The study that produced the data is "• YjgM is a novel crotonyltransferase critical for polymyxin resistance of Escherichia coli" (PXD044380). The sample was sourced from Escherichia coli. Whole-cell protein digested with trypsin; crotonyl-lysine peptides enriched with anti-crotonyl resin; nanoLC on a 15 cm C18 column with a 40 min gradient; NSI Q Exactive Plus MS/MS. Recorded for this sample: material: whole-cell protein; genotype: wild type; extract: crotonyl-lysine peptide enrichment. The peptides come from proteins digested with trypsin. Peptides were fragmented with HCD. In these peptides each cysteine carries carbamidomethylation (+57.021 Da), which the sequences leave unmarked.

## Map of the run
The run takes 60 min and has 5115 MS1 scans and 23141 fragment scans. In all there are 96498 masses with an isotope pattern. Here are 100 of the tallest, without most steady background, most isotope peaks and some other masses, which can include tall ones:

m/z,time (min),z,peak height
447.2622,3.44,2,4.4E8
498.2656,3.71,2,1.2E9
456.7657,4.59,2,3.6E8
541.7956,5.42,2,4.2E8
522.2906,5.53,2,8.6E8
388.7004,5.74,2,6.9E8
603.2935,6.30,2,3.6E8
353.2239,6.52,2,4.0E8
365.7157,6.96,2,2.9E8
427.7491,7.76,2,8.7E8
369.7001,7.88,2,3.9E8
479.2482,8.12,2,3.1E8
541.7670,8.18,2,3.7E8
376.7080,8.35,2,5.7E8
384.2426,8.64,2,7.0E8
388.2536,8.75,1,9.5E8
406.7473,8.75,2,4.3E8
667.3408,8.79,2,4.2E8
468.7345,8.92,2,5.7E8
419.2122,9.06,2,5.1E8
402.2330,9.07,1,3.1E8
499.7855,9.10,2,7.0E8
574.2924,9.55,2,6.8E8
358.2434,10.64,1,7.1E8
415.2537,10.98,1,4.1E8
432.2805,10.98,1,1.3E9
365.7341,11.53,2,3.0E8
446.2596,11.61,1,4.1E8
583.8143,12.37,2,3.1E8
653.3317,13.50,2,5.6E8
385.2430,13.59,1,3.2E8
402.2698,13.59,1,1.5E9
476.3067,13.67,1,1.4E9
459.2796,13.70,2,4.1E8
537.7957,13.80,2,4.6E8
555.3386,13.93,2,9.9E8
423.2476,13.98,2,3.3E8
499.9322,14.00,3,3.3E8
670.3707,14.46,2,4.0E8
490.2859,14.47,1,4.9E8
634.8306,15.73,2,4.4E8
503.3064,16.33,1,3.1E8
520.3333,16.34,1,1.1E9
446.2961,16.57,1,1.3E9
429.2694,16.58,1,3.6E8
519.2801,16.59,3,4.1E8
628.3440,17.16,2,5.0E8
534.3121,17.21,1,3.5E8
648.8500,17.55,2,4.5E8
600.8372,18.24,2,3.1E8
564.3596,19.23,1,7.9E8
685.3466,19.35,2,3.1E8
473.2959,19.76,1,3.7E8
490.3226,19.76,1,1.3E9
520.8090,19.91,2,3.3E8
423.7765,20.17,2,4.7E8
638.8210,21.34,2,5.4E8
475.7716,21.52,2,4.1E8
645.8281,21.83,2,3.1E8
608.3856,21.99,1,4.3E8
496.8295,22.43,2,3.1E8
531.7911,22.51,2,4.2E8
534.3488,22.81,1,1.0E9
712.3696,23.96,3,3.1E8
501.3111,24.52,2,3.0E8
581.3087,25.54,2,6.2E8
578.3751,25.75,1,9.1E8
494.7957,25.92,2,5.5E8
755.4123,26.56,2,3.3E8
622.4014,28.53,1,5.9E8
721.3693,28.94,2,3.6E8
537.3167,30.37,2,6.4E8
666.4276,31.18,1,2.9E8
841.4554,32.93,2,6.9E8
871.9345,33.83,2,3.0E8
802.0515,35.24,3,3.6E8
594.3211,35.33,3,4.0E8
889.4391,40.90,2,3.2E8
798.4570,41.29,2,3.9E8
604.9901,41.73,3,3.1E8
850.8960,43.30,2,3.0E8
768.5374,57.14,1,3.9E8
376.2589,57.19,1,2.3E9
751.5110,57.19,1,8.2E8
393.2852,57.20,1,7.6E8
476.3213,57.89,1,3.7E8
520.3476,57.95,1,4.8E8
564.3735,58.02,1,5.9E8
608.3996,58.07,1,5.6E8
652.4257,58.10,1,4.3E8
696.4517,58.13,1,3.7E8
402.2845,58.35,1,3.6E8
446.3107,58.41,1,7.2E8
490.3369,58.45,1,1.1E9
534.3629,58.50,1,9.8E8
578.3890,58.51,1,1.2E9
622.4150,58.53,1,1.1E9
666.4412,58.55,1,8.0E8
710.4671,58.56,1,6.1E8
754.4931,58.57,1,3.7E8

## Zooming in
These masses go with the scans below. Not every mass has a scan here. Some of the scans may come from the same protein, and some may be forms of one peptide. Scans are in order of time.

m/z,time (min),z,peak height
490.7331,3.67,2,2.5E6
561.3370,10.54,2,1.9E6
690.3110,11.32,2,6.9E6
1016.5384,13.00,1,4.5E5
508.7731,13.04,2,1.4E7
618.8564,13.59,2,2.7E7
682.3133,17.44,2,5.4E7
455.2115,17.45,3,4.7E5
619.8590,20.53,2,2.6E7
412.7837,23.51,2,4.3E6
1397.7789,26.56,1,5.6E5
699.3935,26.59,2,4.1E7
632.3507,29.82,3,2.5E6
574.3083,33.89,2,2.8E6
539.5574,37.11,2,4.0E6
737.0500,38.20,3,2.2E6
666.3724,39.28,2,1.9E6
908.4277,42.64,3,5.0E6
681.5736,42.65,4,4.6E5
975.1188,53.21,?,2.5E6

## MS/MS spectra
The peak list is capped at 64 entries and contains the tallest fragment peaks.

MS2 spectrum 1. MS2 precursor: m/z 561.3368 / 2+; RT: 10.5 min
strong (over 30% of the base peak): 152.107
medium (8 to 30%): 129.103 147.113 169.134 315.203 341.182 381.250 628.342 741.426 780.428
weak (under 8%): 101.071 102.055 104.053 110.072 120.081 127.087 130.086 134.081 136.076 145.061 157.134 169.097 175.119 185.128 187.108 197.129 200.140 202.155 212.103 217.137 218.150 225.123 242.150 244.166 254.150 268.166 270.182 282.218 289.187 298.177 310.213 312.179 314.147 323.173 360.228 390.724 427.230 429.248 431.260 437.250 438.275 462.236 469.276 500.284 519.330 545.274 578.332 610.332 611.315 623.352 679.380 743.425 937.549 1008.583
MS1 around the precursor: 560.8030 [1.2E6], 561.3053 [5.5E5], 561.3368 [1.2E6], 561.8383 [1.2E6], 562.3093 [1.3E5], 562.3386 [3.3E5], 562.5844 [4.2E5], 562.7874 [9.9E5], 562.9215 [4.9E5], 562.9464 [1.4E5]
Sequence: IAK[+68.0262]LQANPAK (prob. 90%)
From: Transketolase 1 (tktA, P27302)
Assigned peaks: 147.113 y1+, 218.150 y2+, 315.203 y3+, 429.248 y4+, 500.284 y5+, 628.342 y6+, 741.426 y7+, 937.549 y8+, 469.276 y8++, 1008.583 y9+, 185.128 b2+, 381.250 b3+, 129.103 y1-H2O+, 130.086 y1-NH3+, 200.140 y2-H2O+, 298.177 y3-NH3+, 611.315 y6-NH3+, 157.134 a2+, 314.147 QAN internal, 427.230 LQAN internal, 438.275 K[+68.0262]LQ internal, 101.071 immonium Q

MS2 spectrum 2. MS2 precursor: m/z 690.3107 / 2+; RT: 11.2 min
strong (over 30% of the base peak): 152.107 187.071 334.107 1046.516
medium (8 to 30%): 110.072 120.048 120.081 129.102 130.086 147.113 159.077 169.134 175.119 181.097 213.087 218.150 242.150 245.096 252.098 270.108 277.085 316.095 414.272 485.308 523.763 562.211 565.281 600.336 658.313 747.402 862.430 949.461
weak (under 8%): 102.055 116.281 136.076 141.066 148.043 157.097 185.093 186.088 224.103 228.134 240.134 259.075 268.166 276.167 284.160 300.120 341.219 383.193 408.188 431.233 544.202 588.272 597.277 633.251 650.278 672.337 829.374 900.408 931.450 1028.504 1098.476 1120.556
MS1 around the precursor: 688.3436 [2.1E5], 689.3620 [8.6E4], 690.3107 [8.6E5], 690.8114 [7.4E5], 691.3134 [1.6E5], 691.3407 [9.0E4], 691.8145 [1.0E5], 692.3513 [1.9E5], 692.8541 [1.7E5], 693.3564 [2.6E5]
Sequence: GEM[+15.9949]PSDFDAK[+68.0262]AK (prob. 99%)
From: Transketolase 1 (tktA, P27302)
Assigned peaks: 147.113 y1+, 218.150 y2+, 414.272 y3+, 485.308 y4+, 600.336 y5+, 747.402 y6+, 862.430 y7+, 949.461 y8+, 1046.516 y9+, 523.763 y9++, 597.277 y10++, 187.071 b2+, 334.107 b3+, 129.102 y1-H2O+, 130.086 y1-NH3+, 931.450 y8-H2O+, 1028.504 y9-H2O+, 565.281 y10-CH4SO++, 588.272 y10-H2O++, 270.108 b3-CH4SO+, 316.095 b3-H2O+, 1098.476 b10-CH4SO+, 159.077 a2+, 658.313 precursor-CH4SO++, 157.097 PS-CO internal, 185.093 PS internal, 245.096 M[+15.9949]P internal, 259.075 EM[+15.9949]-H2O internal, 268.166 AK[+68.0262] internal, 277.085 EM[+15.9949] internal, 300.120 PSD internal, 383.193 DAK[+68.0262] internal, 562.211 PSDFD internal, 633.251 PSDFDA internal, 102.055 immonium E, 120.081 immonium F

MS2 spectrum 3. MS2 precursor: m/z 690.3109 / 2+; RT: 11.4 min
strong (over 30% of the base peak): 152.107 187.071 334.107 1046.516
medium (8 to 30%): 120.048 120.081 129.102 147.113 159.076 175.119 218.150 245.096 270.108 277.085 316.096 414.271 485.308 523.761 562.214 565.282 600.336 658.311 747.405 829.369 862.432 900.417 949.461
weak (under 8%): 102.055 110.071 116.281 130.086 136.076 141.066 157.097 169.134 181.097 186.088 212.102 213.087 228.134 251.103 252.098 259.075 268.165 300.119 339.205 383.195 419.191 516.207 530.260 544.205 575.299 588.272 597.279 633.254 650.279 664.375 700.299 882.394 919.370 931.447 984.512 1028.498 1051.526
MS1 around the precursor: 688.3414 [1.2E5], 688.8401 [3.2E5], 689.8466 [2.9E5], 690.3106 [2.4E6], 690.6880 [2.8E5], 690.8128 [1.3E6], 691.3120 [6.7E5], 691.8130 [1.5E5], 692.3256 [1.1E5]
Same precursor as scan 2 and at about the same time. Recurring here: scan 2's y4+, y5+, y6+, y7+, y8+, y9+, y9++ and y10++.
Sequence: GEM[+15.9949]PSDFDAK[+68.0262]AK (prob. 99%)
From: Transketolase 1 (tktA, P27302)
Assigned peaks: 147.113 y1+, 218.150 y2+, 414.271 y3+, 485.308 y4+, 600.336 y5+, 747.405 y6+, 862.432 y7+, 949.461 y8+, 1046.516 y9+, 523.761 y9++, 597.279 y10++, 187.071 b2+, 334.107 b3+, 129.102 y1-H2O+, 130.086 y1-NH3+, 931.447 y8-H2O+, 1028.498 y9-H2O+, 565.282 y10-CH4SO++, 588.272 y10-H2O++, 270.108 b3-CH4SO+, 316.096 b3-H2O+, 159.076 a2+, 658.311 precursor-CH4SO++, 245.096 M[+15.9949]P internal, 259.075 EM[+15.9949]-H2O internal, 268.165 AK[+68.0262] internal, 277.085 EM[+15.9949] internal, 300.119 PSD internal, 339.205 AK[+68.0262]A internal, 383.195 DAK[+68.0262] internal, 530.260 FDAK[+68.0262] internal, 562.214 PSDFD internal, 633.254 PSDFDA internal, 102.055 immonium E, 120.081 immonium F

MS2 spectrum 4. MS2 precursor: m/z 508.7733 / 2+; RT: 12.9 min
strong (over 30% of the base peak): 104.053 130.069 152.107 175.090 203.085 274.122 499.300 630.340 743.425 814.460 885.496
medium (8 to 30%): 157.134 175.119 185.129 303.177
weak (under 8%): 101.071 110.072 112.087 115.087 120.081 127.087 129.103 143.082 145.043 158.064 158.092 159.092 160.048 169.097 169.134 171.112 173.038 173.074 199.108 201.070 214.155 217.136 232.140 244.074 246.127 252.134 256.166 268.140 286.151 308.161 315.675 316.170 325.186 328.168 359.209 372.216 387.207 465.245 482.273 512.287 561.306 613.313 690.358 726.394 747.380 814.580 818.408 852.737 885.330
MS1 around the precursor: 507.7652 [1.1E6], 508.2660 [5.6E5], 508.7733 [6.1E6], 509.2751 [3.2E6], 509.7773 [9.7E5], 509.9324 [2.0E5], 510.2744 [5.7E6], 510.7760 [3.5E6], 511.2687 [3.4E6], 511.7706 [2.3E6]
Sequence: MAALMK[+68.0262]QR (prob. 99%)
From: Transketolase 1 (tktA, P27302)
Assigned peaks: 175.119 y1+, 303.177 y2+, 499.300 y3+, 630.340 y4+, 315.675 y4++, 743.425 y5+, 372.216 y5++, 814.460 y6+, 885.496 y7+, 203.085 b2+, 274.122 b3+, 387.207 b4+, 158.092 y1-NH3+, 286.151 y2-NH3+, 482.273 y3-NH3+, 613.313 y4-NH3+, 726.394 y5-NH3+, 175.090 a2+, 246.127 a3+, 359.209 a4+, 115.087 AA-CO internal, 143.082 AA internal, 157.134 AL-CO internal, 185.129 AL internal, 256.166 AAL internal, 316.170 ALM internal, 325.186 K[+68.0262]Q internal, 328.168 MK[+68.0262] internal, 512.287 ALMK[+68.0262] internal, 101.071 immonium Q, 104.053 immonium M, 112.087 immonium R-NH3

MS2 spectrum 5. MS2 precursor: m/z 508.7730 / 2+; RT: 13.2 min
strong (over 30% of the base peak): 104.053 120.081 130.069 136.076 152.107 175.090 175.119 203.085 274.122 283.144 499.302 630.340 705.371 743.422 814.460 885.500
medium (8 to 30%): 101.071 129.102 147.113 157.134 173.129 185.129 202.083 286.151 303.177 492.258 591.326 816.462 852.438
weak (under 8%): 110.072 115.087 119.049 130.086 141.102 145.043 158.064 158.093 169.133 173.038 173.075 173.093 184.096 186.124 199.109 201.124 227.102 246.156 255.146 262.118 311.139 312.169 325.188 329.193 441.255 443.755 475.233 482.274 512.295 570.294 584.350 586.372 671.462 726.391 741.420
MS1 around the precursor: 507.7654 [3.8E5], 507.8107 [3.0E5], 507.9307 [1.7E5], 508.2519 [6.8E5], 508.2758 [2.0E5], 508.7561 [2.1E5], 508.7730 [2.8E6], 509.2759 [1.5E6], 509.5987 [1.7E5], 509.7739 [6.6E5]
The same precursor as scan 4 and at about the same time. Recurring here: that scan's b3+, y1+, y2+, y3+, y4+, y5+, y6+ and y7+.
Sequence: MAALMK[+68.0262]QR (prob. 99%)
From: Transketolase 1 (tktA, P27302)
Assigned peaks: 175.119 y1+, 303.177 y2+, 499.302 y3+, 630.340 y4+, 743.422 y5+, 814.460 y6+, 885.500 y7+, 203.085 b2+, 274.122 b3+, 158.093 y1-NH3+, 286.151 y2-NH3+, 482.274 y3-NH3+, 726.391 y5-NH3+, 175.090 a2+, 157.134 AL-CO internal, 185.129 AL internal, 325.188 K[+68.0262]Q internal, 441.255 LMK[+68.0262] internal, 101.071 immonium Q, 104.053 immonium M
Apparently also in the isolation window: YFNVYGPR, charge 2, m/z 508.25; its peaks: 311.139 b2+, 329.193 y3+, 492.258 y4+, 591.326 y5+, 705.371 y6+, 852.438 y7+

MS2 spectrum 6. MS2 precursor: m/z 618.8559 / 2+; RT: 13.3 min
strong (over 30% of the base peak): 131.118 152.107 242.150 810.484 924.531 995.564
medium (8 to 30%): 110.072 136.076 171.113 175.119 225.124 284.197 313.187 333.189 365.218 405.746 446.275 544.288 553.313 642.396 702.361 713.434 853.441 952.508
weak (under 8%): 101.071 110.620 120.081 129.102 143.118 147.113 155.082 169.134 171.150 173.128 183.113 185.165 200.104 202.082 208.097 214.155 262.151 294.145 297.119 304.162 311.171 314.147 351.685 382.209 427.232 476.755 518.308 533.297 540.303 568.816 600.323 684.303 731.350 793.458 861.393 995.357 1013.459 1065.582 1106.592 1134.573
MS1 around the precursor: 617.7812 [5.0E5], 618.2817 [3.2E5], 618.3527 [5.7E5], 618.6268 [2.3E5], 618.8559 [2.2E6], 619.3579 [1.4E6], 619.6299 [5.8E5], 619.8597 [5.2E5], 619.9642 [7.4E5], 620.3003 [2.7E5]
Sequence: LQANPAK[+68.0262]IASR (prob. 99%)
From: Transketolase 1 (tktA, P27302)
Assigned peaks: 175.119 y1+, 262.151 y2+, 333.189 y3+, 446.275 y4+, 642.396 y5+, 713.434 y6+, 810.484 y7+, 405.746 y7++, 924.531 y8+, 995.564 y9+, 242.150 b2+, 313.187 b3+, 427.232 b4+, 793.458 y7-NH3+, 1106.592 y10-NH3+, 553.313 y10-H2O++, 225.124 b2-NH3+, 214.155 a2+, 200.104 QA internal, 314.147 QAN internal, 365.218 PAK[+68.0262] internal, 101.071 immonium Q

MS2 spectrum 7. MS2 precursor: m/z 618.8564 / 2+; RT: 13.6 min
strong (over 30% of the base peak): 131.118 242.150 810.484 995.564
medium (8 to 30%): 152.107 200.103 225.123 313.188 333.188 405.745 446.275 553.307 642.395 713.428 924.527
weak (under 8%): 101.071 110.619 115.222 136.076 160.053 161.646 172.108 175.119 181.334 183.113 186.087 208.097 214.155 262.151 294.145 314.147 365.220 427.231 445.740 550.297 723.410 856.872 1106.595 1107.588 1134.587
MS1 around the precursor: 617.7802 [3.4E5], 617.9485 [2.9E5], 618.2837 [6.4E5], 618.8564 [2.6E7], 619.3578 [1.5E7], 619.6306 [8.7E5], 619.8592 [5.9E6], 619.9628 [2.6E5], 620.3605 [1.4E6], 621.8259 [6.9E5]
The same precursor as scan 6 and at about the same time. Recurring here: that scan's y3+, y4+, y5+, y6+, y7+, y7++, y8+ and y9+.
Sequence: LQANPAK[+68.0262]IASR (prob. 99%)
From: Transketolase 1 (tktA, P27302)
Assigned peaks: 175.119 y1+, 262.151 y2+, 333.188 y3+, 446.275 y4+, 642.395 y5+, 713.428 y6+, 810.484 y7+, 405.745 y7++, 924.527 y8+, 995.564 y9+, 242.150 b2+, 313.188 b3+, 427.231 b4+, 1106.595 y10-NH3+, 553.307 y10-H2O++, 225.123 b2-NH3+, 214.155 a2+, 172.108 QA-CO internal, 186.087 AN internal, 200.103 QA internal, 314.147 QAN internal, 365.220 PAK[+68.0262] internal, 101.071 immonium Q

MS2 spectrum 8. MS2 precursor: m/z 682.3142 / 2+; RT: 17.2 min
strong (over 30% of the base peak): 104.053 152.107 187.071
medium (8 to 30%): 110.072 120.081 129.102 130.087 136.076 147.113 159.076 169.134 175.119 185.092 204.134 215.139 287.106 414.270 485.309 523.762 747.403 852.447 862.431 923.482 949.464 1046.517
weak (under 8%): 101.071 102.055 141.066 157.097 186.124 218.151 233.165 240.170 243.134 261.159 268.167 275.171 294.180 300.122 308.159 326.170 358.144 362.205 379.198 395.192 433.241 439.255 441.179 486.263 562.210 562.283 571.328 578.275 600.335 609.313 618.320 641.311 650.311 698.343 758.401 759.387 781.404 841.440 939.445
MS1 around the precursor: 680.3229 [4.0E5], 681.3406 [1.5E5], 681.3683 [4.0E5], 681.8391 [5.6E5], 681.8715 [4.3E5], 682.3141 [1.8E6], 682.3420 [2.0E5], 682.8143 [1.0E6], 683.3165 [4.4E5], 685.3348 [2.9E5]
Against scan 2, the neutral mass is about 15.99 Da lighter. Shared peaks include that scan's y3+, y4+, y5+, y6+, y7+, y8+, y9+ and y9++.
Sequence: GEMPSDFDAK[+68.0262]AK (prob. 99%)
From: Transketolase 1 (tktA, P27302)
Assigned peaks: 147.113 y1+, 218.151 y2+, 414.270 y3+, 485.309 y4+, 600.335 y5+, 747.403 y6+, 862.431 y7+, 949.464 y8+, 1046.517 y9+, 523.762 y9++, 187.071 b2+, 129.102 y1-H2O+, 130.087 y1-NH3+, 159.076 a2+, 300.122 PSD internal, 358.144 EMP internal, 102.055 immonium E, 104.053 immonium M, 120.081 immonium F

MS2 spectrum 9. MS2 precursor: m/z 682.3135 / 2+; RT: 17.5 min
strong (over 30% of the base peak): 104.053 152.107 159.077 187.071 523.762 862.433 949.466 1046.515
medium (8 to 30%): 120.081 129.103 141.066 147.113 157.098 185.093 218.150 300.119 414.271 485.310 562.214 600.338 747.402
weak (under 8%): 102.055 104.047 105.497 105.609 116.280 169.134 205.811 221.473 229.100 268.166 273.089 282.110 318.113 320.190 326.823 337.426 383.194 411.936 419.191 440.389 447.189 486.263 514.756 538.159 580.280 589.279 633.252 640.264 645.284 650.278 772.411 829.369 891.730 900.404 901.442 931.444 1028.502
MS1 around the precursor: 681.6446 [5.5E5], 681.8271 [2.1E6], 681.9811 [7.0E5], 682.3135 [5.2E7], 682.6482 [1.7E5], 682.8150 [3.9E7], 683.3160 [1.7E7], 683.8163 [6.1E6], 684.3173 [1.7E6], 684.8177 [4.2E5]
The same precursor as scan 8 and at about the same time. The peaks in common include that scan's y3+, y4+, y5+, y6+, y7+, y8+, y9+ and y9++.
Sequence: GEMPSDFDAK[+68.0262]AK (prob. 99%)
From: Transketolase 1 (tktA, P27302)
Assigned peaks: 147.113 y1+, 218.150 y2+, 414.271 y3+, 485.310 y4+, 600.338 y5+, 747.402 y6+, 862.433 y7+, 949.466 y8+, 1046.515 y9+, 523.762 y9++, 589.279 y10++, 187.071 b2+, 318.113 b3+, 129.103 y1-H2O+, 931.444 y8-H2O+, 1028.502 y9-H2O+, 514.756 y9-H2O++, 580.280 y10-H2O++, 645.284 y11-NH3++, 159.077 a2+, 157.098 PS-CO internal, 185.093 PS internal, 229.100 MP internal, 268.166 AK[+68.0262] internal, 282.110 PSD-H2O internal, 300.119 PSD internal, 383.194 DAK[+68.0262] internal, 447.189 PSDF internal, 562.214 PSDFD internal, 633.252 PSDFDA internal, 102.055 immonium E, 104.053 immonium M, 120.081 immonium F

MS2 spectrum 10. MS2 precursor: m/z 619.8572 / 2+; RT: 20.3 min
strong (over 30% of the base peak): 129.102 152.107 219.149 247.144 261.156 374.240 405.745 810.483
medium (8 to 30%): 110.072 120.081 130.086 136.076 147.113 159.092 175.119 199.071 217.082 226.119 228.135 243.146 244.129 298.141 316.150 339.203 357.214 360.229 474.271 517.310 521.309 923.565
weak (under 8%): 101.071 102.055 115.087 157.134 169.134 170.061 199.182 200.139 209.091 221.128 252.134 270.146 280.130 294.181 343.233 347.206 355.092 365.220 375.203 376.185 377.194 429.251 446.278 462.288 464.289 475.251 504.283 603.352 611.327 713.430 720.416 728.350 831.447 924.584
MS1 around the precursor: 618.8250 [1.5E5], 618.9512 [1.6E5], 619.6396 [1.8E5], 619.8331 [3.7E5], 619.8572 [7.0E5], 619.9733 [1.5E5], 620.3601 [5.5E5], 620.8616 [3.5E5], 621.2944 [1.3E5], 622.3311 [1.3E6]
Sequence: ESVLPK[+68.0262]AVTAR (prob. 99%)
From: Transketolase 1 (tktA, P27302)
Assigned peaks: 175.119 y1+, 347.206 y3+, 446.278 y4+, 517.310 y5+, 713.430 y6+, 357.214 y6++, 810.483 y7+, 405.745 y7++, 923.565 y8+, 462.288 y8++, 217.082 b2+, 316.150 b3+, 429.251 y4-NH3+, 199.071 b2-H2O+, 298.141 b3-H2O+, 102.055 a1+, 365.220 PK[+68.0262]A internal, 464.289 PK[+68.0262]AV internal

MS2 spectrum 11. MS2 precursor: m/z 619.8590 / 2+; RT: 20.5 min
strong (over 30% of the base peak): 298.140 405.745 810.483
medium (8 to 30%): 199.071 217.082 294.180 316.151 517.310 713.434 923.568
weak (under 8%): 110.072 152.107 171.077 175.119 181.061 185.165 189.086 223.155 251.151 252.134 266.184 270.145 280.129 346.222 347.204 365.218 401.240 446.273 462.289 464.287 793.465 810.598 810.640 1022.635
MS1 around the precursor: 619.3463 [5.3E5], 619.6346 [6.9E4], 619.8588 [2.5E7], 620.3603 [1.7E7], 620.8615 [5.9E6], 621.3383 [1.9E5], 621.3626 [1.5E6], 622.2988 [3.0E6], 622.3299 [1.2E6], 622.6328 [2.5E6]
Same precursor as scan 10 and at about the same time. Recurring here: scan 10's y3+, y4+, y5+, y6+, y7+, y7++, y8+ and y8++.
Sequence: ESVLPK[+68.0262]AVTAR (prob. 99%)
From: Transketolase 1 (tktA, P27302)
Assigned peaks: 175.119 y1+, 347.204 y3+, 446.273 y4+, 517.310 y5+, 713.434 y6+, 810.483 y7+, 405.745 y7++, 923.568 y8+, 462.289 y8++, 1022.635 y9+, 217.082 b2+, 316.151 b3+, 793.465 y7-NH3+, 199.071 b2-H2O+, 298.140 b3-H2O+, 189.086 a2+, 266.184 PK[+68.0262]-CO internal, 294.180 PK[+68.0262] internal, 365.218 PK[+68.0262]A internal, 464.287 PK[+68.0262]AV internal

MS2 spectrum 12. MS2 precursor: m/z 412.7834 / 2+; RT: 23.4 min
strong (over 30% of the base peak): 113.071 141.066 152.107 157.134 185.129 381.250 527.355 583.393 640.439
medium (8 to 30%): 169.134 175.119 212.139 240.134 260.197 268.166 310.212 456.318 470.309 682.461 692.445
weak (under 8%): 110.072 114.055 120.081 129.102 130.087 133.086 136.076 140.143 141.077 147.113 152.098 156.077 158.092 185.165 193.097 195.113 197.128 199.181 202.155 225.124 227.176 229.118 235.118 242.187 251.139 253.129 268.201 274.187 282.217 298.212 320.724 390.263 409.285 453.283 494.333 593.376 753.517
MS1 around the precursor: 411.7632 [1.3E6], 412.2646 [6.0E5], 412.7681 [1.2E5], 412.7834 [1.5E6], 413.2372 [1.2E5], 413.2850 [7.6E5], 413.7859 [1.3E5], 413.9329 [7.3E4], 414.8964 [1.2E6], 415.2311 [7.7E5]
Sequence: ALLAK[+68.0262]LK (prob. 99%)
From: Uncharacterized ABC transporter ATP-binding protein YadG (yadG, P36879)
Assigned peaks: 147.113 y1+, 260.197 y2+, 456.318 y3+, 527.355 y4+, 640.439 y5+, 320.724 y5++, 753.517 y6+, 185.129 b2+, 298.212 b3+, 129.102 y1-H2O+, 130.087 y1-NH3+, 242.187 y2-H2O+, 274.187 b5-H2O++, 157.134 a2+, 381.250 LAK[+68.0262] internal, 494.333 LLAK[+68.0262] internal

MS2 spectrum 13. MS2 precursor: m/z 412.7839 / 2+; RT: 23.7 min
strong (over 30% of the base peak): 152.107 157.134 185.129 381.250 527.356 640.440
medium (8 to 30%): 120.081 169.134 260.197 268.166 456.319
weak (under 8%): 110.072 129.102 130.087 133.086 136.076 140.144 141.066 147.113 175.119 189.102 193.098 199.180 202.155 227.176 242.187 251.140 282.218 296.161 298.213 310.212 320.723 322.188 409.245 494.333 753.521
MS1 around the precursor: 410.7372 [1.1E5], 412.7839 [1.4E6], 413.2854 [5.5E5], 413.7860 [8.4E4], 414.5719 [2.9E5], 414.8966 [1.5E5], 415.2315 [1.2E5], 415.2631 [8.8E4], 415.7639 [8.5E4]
Same precursor as scan 12 and at about the same time. Shared peaks include that scan's b3+, y1+, y2+, y3+, y4+, y5+, y5++ and y6+.
Sequence: ALLAK[+68.0262]LK (prob. 99%)
From: Uncharacterized ABC transporter ATP-binding protein YadG (yadG, P36879)
Assigned peaks: 147.113 y1+, 260.197 y2+, 456.319 y3+, 527.356 y4+, 640.440 y5+, 320.723 y5++, 753.521 y6+, 185.129 b2+, 298.213 b3+, 129.102 y1-H2O+, 130.087 y1-NH3+, 242.187 y2-H2O+, 157.134 a2+, 199.180 LL-CO internal, 227.176 LL internal, 268.166 AK[+68.0262] internal, 282.218 K[+68.0262]L-CO internal, 310.212 K[+68.0262]L internal, 381.250 LAK[+68.0262] internal, 494.333 LLAK[+68.0262] internal

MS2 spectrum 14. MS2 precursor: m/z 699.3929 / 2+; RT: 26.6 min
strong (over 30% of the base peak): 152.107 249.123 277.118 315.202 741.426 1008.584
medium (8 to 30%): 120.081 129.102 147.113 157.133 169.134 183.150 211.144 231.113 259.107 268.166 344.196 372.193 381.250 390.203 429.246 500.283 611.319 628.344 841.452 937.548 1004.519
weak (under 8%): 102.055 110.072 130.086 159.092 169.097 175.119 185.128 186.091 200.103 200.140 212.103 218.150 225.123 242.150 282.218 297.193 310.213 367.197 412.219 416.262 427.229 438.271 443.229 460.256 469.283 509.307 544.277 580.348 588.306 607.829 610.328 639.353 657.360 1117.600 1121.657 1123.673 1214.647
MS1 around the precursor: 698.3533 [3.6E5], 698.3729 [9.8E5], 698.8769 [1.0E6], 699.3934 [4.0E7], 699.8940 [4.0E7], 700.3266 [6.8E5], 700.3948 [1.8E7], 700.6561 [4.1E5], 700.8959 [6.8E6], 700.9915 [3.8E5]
Compared with scan 1, the neutral mass is about 276.11 Da heavier. Shared peaks include that scan's y2+, y3+, y4+, y5+, y6+, y7+, y8+ and y9+. Moved by the same mass: that scan's b3+ to 657.360 (b5+ here).
Sequence: EFIAK[+68.0262]LQANPAK (prob. 99%)
From: Transketolase 1 (tktA, P27302)
Assigned peaks: 147.113 y1+, 218.150 y2+, 315.202 y3+, 429.246 y4+, 500.283 y5+, 628.344 y6+, 741.426 y7+, 937.548 y8+, 1008.584 y9+, 277.118 b2+, 390.203 b3+, 657.360 b5+, 129.102 y1-H2O+, 130.086 y1-NH3+, 200.140 y2-H2O+, 297.193 y3-H2O+, 412.219 y4-NH3+, 611.319 y6-NH3+, 259.107 b2-H2O+, 372.193 b3-H2O+, 443.229 b4-H2O+, 639.353 b5-H2O+, 102.055 a1+, 249.123 a2+, 157.133 IA-CO internal, 169.097 PA internal, 185.128 IA internal, 200.103 QA internal, 212.103 NP internal, 242.150 LQ internal, 268.166 AK[+68.0262] internal, 282.218 K[+68.0262]L-CO internal, 310.213 K[+68.0262]L internal, 381.250 IAK[+68.0262] internal, 427.229 LQAN internal, 438.271 K[+68.0262]LQ internal, 509.307 AK[+68.0262]LQ internal, 120.081 immonium F

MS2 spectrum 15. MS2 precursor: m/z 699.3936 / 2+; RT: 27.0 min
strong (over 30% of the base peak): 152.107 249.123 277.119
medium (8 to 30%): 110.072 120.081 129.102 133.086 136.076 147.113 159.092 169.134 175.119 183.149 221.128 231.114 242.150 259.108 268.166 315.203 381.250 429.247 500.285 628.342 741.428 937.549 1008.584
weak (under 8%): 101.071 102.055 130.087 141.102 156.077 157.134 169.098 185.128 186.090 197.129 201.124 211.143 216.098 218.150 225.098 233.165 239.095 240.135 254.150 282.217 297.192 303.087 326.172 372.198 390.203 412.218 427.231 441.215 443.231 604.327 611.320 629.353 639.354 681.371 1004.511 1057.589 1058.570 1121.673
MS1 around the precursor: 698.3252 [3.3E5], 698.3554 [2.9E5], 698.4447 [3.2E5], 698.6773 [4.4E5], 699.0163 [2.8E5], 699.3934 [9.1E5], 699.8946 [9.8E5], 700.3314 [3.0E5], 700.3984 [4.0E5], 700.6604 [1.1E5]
The same precursor as scan 14 and at about the same time. The peaks in common include that scan's y2+, y3+, y4+, y5+, y6+, y7+, y8+ and y9+.
Sequence: EFIAK[+68.0262]LQANPAK (prob. 99%)
From: Transketolase 1 (tktA, P27302)
Assigned peaks: 147.113 y1+, 218.150 y2+, 315.203 y3+, 429.247 y4+, 500.285 y5+, 628.342 y6+, 741.428 y7+, 937.549 y8+, 1008.584 y9+, 1121.673 y10+, 277.119 b2+, 390.203 b3+, 129.102 y1-H2O+, 130.087 y1-NH3+, 201.124 y2-NH3+, 297.192 y3-H2O+, 412.218 y4-NH3+, 611.320 y6-NH3+, 259.108 b2-H2O+, 443.231 b4-H2O+, 639.354 b5-H2O+, 102.055 a1+, 249.123 a2+, 141.102 PA-CO internal, 157.134 IA-CO internal, 169.098 PA internal, 185.128 IA internal, 186.090 AN internal, 242.150 LQ internal, 268.166 AK[+68.0262] internal, 381.250 IAK[+68.0262] internal, 427.231 LQAN internal, 101.071 immonium Q, 120.081 immonium F

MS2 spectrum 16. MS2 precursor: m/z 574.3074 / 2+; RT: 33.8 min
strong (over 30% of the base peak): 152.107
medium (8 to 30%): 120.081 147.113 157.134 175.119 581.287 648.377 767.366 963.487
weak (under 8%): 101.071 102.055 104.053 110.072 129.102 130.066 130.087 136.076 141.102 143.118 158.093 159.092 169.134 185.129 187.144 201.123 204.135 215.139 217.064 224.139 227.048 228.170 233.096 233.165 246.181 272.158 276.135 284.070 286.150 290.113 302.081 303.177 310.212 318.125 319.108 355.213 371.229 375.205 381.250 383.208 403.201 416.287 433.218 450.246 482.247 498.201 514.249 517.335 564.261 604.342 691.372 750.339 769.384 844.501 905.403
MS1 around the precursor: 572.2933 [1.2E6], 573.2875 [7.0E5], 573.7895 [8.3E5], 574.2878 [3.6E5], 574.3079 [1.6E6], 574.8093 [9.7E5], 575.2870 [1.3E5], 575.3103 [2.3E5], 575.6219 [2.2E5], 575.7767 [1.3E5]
Sequence: AIK[+68.0262]WMFQR (prob. 99%)
From: D-amino acid dehydrogenase (dadA, P0A6J7)
Assigned peaks: 175.119 y1+, 303.177 y2+, 450.246 y3+, 581.287 y4+, 767.366 y5+, 963.487 y6+, 482.247 y6++, 185.129 b2+, 381.250 b3+, 158.093 y1-NH3+, 286.150 y2-NH3+, 433.218 y3-NH3+, 564.261 y4-NH3+, 750.339 y5-NH3+, 157.134 a2+, 514.249 K[+68.0262]WM internal, 101.071 immonium Q, 104.053 immonium M, 120.081 immonium F, 159.092 immonium W

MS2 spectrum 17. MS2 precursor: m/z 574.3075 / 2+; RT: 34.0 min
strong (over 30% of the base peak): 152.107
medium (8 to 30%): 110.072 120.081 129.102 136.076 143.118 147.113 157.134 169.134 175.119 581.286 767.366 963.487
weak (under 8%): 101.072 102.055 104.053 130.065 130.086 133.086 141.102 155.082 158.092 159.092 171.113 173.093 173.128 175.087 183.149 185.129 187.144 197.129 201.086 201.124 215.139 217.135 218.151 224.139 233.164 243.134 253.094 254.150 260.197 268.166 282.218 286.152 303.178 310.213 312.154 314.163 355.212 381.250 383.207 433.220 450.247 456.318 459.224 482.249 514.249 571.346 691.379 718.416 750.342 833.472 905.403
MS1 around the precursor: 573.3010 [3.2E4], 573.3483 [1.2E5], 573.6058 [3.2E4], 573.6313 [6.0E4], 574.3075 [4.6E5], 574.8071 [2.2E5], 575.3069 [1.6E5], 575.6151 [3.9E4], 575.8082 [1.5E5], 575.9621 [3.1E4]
Same precursor as scan 16 and at about the same time. The peaks in common include scan 16's b3+, y1+, y2+, y3+, y4+, y5+, y6+ and y6++.
Sequence: AIK[+68.0262]WMFQR (prob. 99%)
From: D-amino acid dehydrogenase (dadA, P0A6J7)
Assigned peaks: 175.119 y1+, 303.178 y2+, 450.247 y3+, 581.286 y4+, 767.366 y5+, 963.487 y6+, 482.249 y6++, 185.129 b2+, 381.250 b3+, 158.092 y1-NH3+, 286.152 y2-NH3+, 433.220 y3-NH3+, 750.342 y5-NH3+, 157.134 a2+, 514.249 K[+68.0262]WM internal, 101.072 immonium Q, 104.053 immonium M, 120.081 immonium F, 159.092 immonium W

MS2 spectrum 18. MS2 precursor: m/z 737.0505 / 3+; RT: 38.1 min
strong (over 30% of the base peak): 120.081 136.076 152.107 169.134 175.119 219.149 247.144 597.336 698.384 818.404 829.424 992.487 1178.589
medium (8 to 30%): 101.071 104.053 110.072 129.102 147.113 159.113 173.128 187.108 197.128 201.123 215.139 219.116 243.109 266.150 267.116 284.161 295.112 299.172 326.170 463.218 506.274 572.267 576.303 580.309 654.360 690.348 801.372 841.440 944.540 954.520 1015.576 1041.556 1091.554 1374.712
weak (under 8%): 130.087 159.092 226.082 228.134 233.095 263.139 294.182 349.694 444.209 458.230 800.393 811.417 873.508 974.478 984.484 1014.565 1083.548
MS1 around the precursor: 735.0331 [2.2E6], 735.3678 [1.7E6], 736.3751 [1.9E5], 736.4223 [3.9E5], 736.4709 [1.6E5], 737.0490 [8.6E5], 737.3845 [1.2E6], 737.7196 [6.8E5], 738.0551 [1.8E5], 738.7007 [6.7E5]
Sequence: no reliable match

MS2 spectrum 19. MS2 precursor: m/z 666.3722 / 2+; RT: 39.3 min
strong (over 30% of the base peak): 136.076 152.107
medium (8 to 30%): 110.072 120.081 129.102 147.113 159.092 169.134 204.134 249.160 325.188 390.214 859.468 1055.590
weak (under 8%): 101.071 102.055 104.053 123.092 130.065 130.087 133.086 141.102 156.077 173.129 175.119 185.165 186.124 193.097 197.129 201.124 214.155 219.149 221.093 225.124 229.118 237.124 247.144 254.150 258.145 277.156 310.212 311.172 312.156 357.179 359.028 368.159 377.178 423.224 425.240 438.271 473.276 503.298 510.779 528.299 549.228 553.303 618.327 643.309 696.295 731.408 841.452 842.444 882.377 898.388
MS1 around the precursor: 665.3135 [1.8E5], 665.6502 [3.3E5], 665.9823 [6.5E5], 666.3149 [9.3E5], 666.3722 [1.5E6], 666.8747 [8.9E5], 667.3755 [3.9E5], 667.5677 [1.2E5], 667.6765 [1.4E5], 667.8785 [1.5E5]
Sequence: YLK[+68.0262]QLDLWGK (prob. 99%)
From: Uncharacterized ABC transporter ATP-binding protein YadG (yadG, P36879)
Assigned peaks: 147.113 y1+, 204.134 y2+, 390.214 y3+, 503.298 y4+, 618.327 y5+, 731.408 y6+, 859.468 y7+, 1055.590 y8+, 528.299 y8++, 277.156 b2+, 473.276 b3+, 129.102 y1-H2O+, 130.087 y1-NH3+, 186.124 y2-H2O+, 841.452 y7-H2O+, 842.444 y7-NH3+, 249.160 a2+, 357.179 QLD internal, 438.271 LK[+68.0262]Q internal, 553.303 K[+68.0262]QLD internal, 101.071 immonium Q, 136.076 immonium Y, 159.092 immonium W

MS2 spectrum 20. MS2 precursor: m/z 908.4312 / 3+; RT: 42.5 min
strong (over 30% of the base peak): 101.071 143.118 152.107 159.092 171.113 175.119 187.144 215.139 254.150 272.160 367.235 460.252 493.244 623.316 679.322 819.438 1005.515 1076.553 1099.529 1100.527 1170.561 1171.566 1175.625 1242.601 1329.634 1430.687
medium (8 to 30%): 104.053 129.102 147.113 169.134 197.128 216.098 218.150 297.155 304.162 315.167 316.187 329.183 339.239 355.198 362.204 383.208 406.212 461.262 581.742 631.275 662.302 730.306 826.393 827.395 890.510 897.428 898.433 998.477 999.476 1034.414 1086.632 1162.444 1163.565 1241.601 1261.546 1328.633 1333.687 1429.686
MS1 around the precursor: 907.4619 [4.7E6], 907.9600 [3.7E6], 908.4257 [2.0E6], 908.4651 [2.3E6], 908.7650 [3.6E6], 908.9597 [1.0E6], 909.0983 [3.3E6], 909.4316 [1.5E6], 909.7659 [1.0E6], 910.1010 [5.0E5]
Sequence: MSTWRPCDQVESAVAWK[+68.0262]YGVER (prob. 90%)
From: Transketolase 1 (tktA, P27302)
Assigned peaks: 175.119 y1+, 304.162 y2+, 460.252 y4+, 623.316 y5+, 819.438 y6+, 1005.515 y7+, 1076.553 y8+, 1175.625 y9+, 1333.687 y11+, 662.302 b5+, 1034.414 b8+, 581.742 b9++, 1261.546 b10+, 631.275 b10++, 1100.527 y18-H2O++, 730.306 b12-H2O++, 329.183 SAVA internal, 101.071 immonium Q, 104.053 immonium M, 159.092 immonium W

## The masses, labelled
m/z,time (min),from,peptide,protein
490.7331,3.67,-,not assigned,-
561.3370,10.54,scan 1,IAK[+68.0262]LQANPAK,tktA
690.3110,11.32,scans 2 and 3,GEM[+15.9949]PSDFDAK[+68.0262]AK,tktA
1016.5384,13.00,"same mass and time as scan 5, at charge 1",MAALMK[+68.0262]QR,tktA
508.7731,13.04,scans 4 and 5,MAALMK[+68.0262]QR,tktA
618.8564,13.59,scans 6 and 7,LQANPAK[+68.0262]IASR,tktA
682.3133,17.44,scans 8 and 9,GEMPSDFDAK[+68.0262]AK,tktA
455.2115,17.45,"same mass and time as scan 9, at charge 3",GEMPSDFDAK[+68.0262]AK,tktA
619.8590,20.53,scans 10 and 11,ESVLPK[+68.0262]AVTAR,tktA
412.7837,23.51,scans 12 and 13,ALLAK[+68.0262]LK,yadG
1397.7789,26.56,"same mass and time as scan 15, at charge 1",EFIAK[+68.0262]LQANPAK,tktA
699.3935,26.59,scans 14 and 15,EFIAK[+68.0262]LQANPAK,tktA
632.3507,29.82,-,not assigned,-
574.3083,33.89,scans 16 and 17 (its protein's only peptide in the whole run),AIK[+68.0262]WMFQR,dadA (rests on one peptide)
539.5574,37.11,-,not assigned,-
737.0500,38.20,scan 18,not assigned,-
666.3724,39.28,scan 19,YLK[+68.0262]QLDLWGK,yadG
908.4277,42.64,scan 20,MSTWRPCDQVESAVAWK[+68.0262]YGVER,tktA
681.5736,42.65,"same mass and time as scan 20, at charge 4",MSTWRPCDQVESAVAWK[+68.0262]YGVER,tktA
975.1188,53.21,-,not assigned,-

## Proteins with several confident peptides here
- Scans 1, 2, 3, 4, 5, 6, 7, 8, 9, 10, 11, 14, 15 and 20: 7 peptides of Transketolase 1 (tktA, P27302). These scans cover residues 331-358, 447-454, 488-509 and 598-608 of its 663 residues.
- Scans 12, 13 and 19: 2 peptides of Uncharacterized ABC transporter ATP-binding protein YadG (yadG, P36879). These scans cover residues 120-129 and 222-228 of its 308 residues.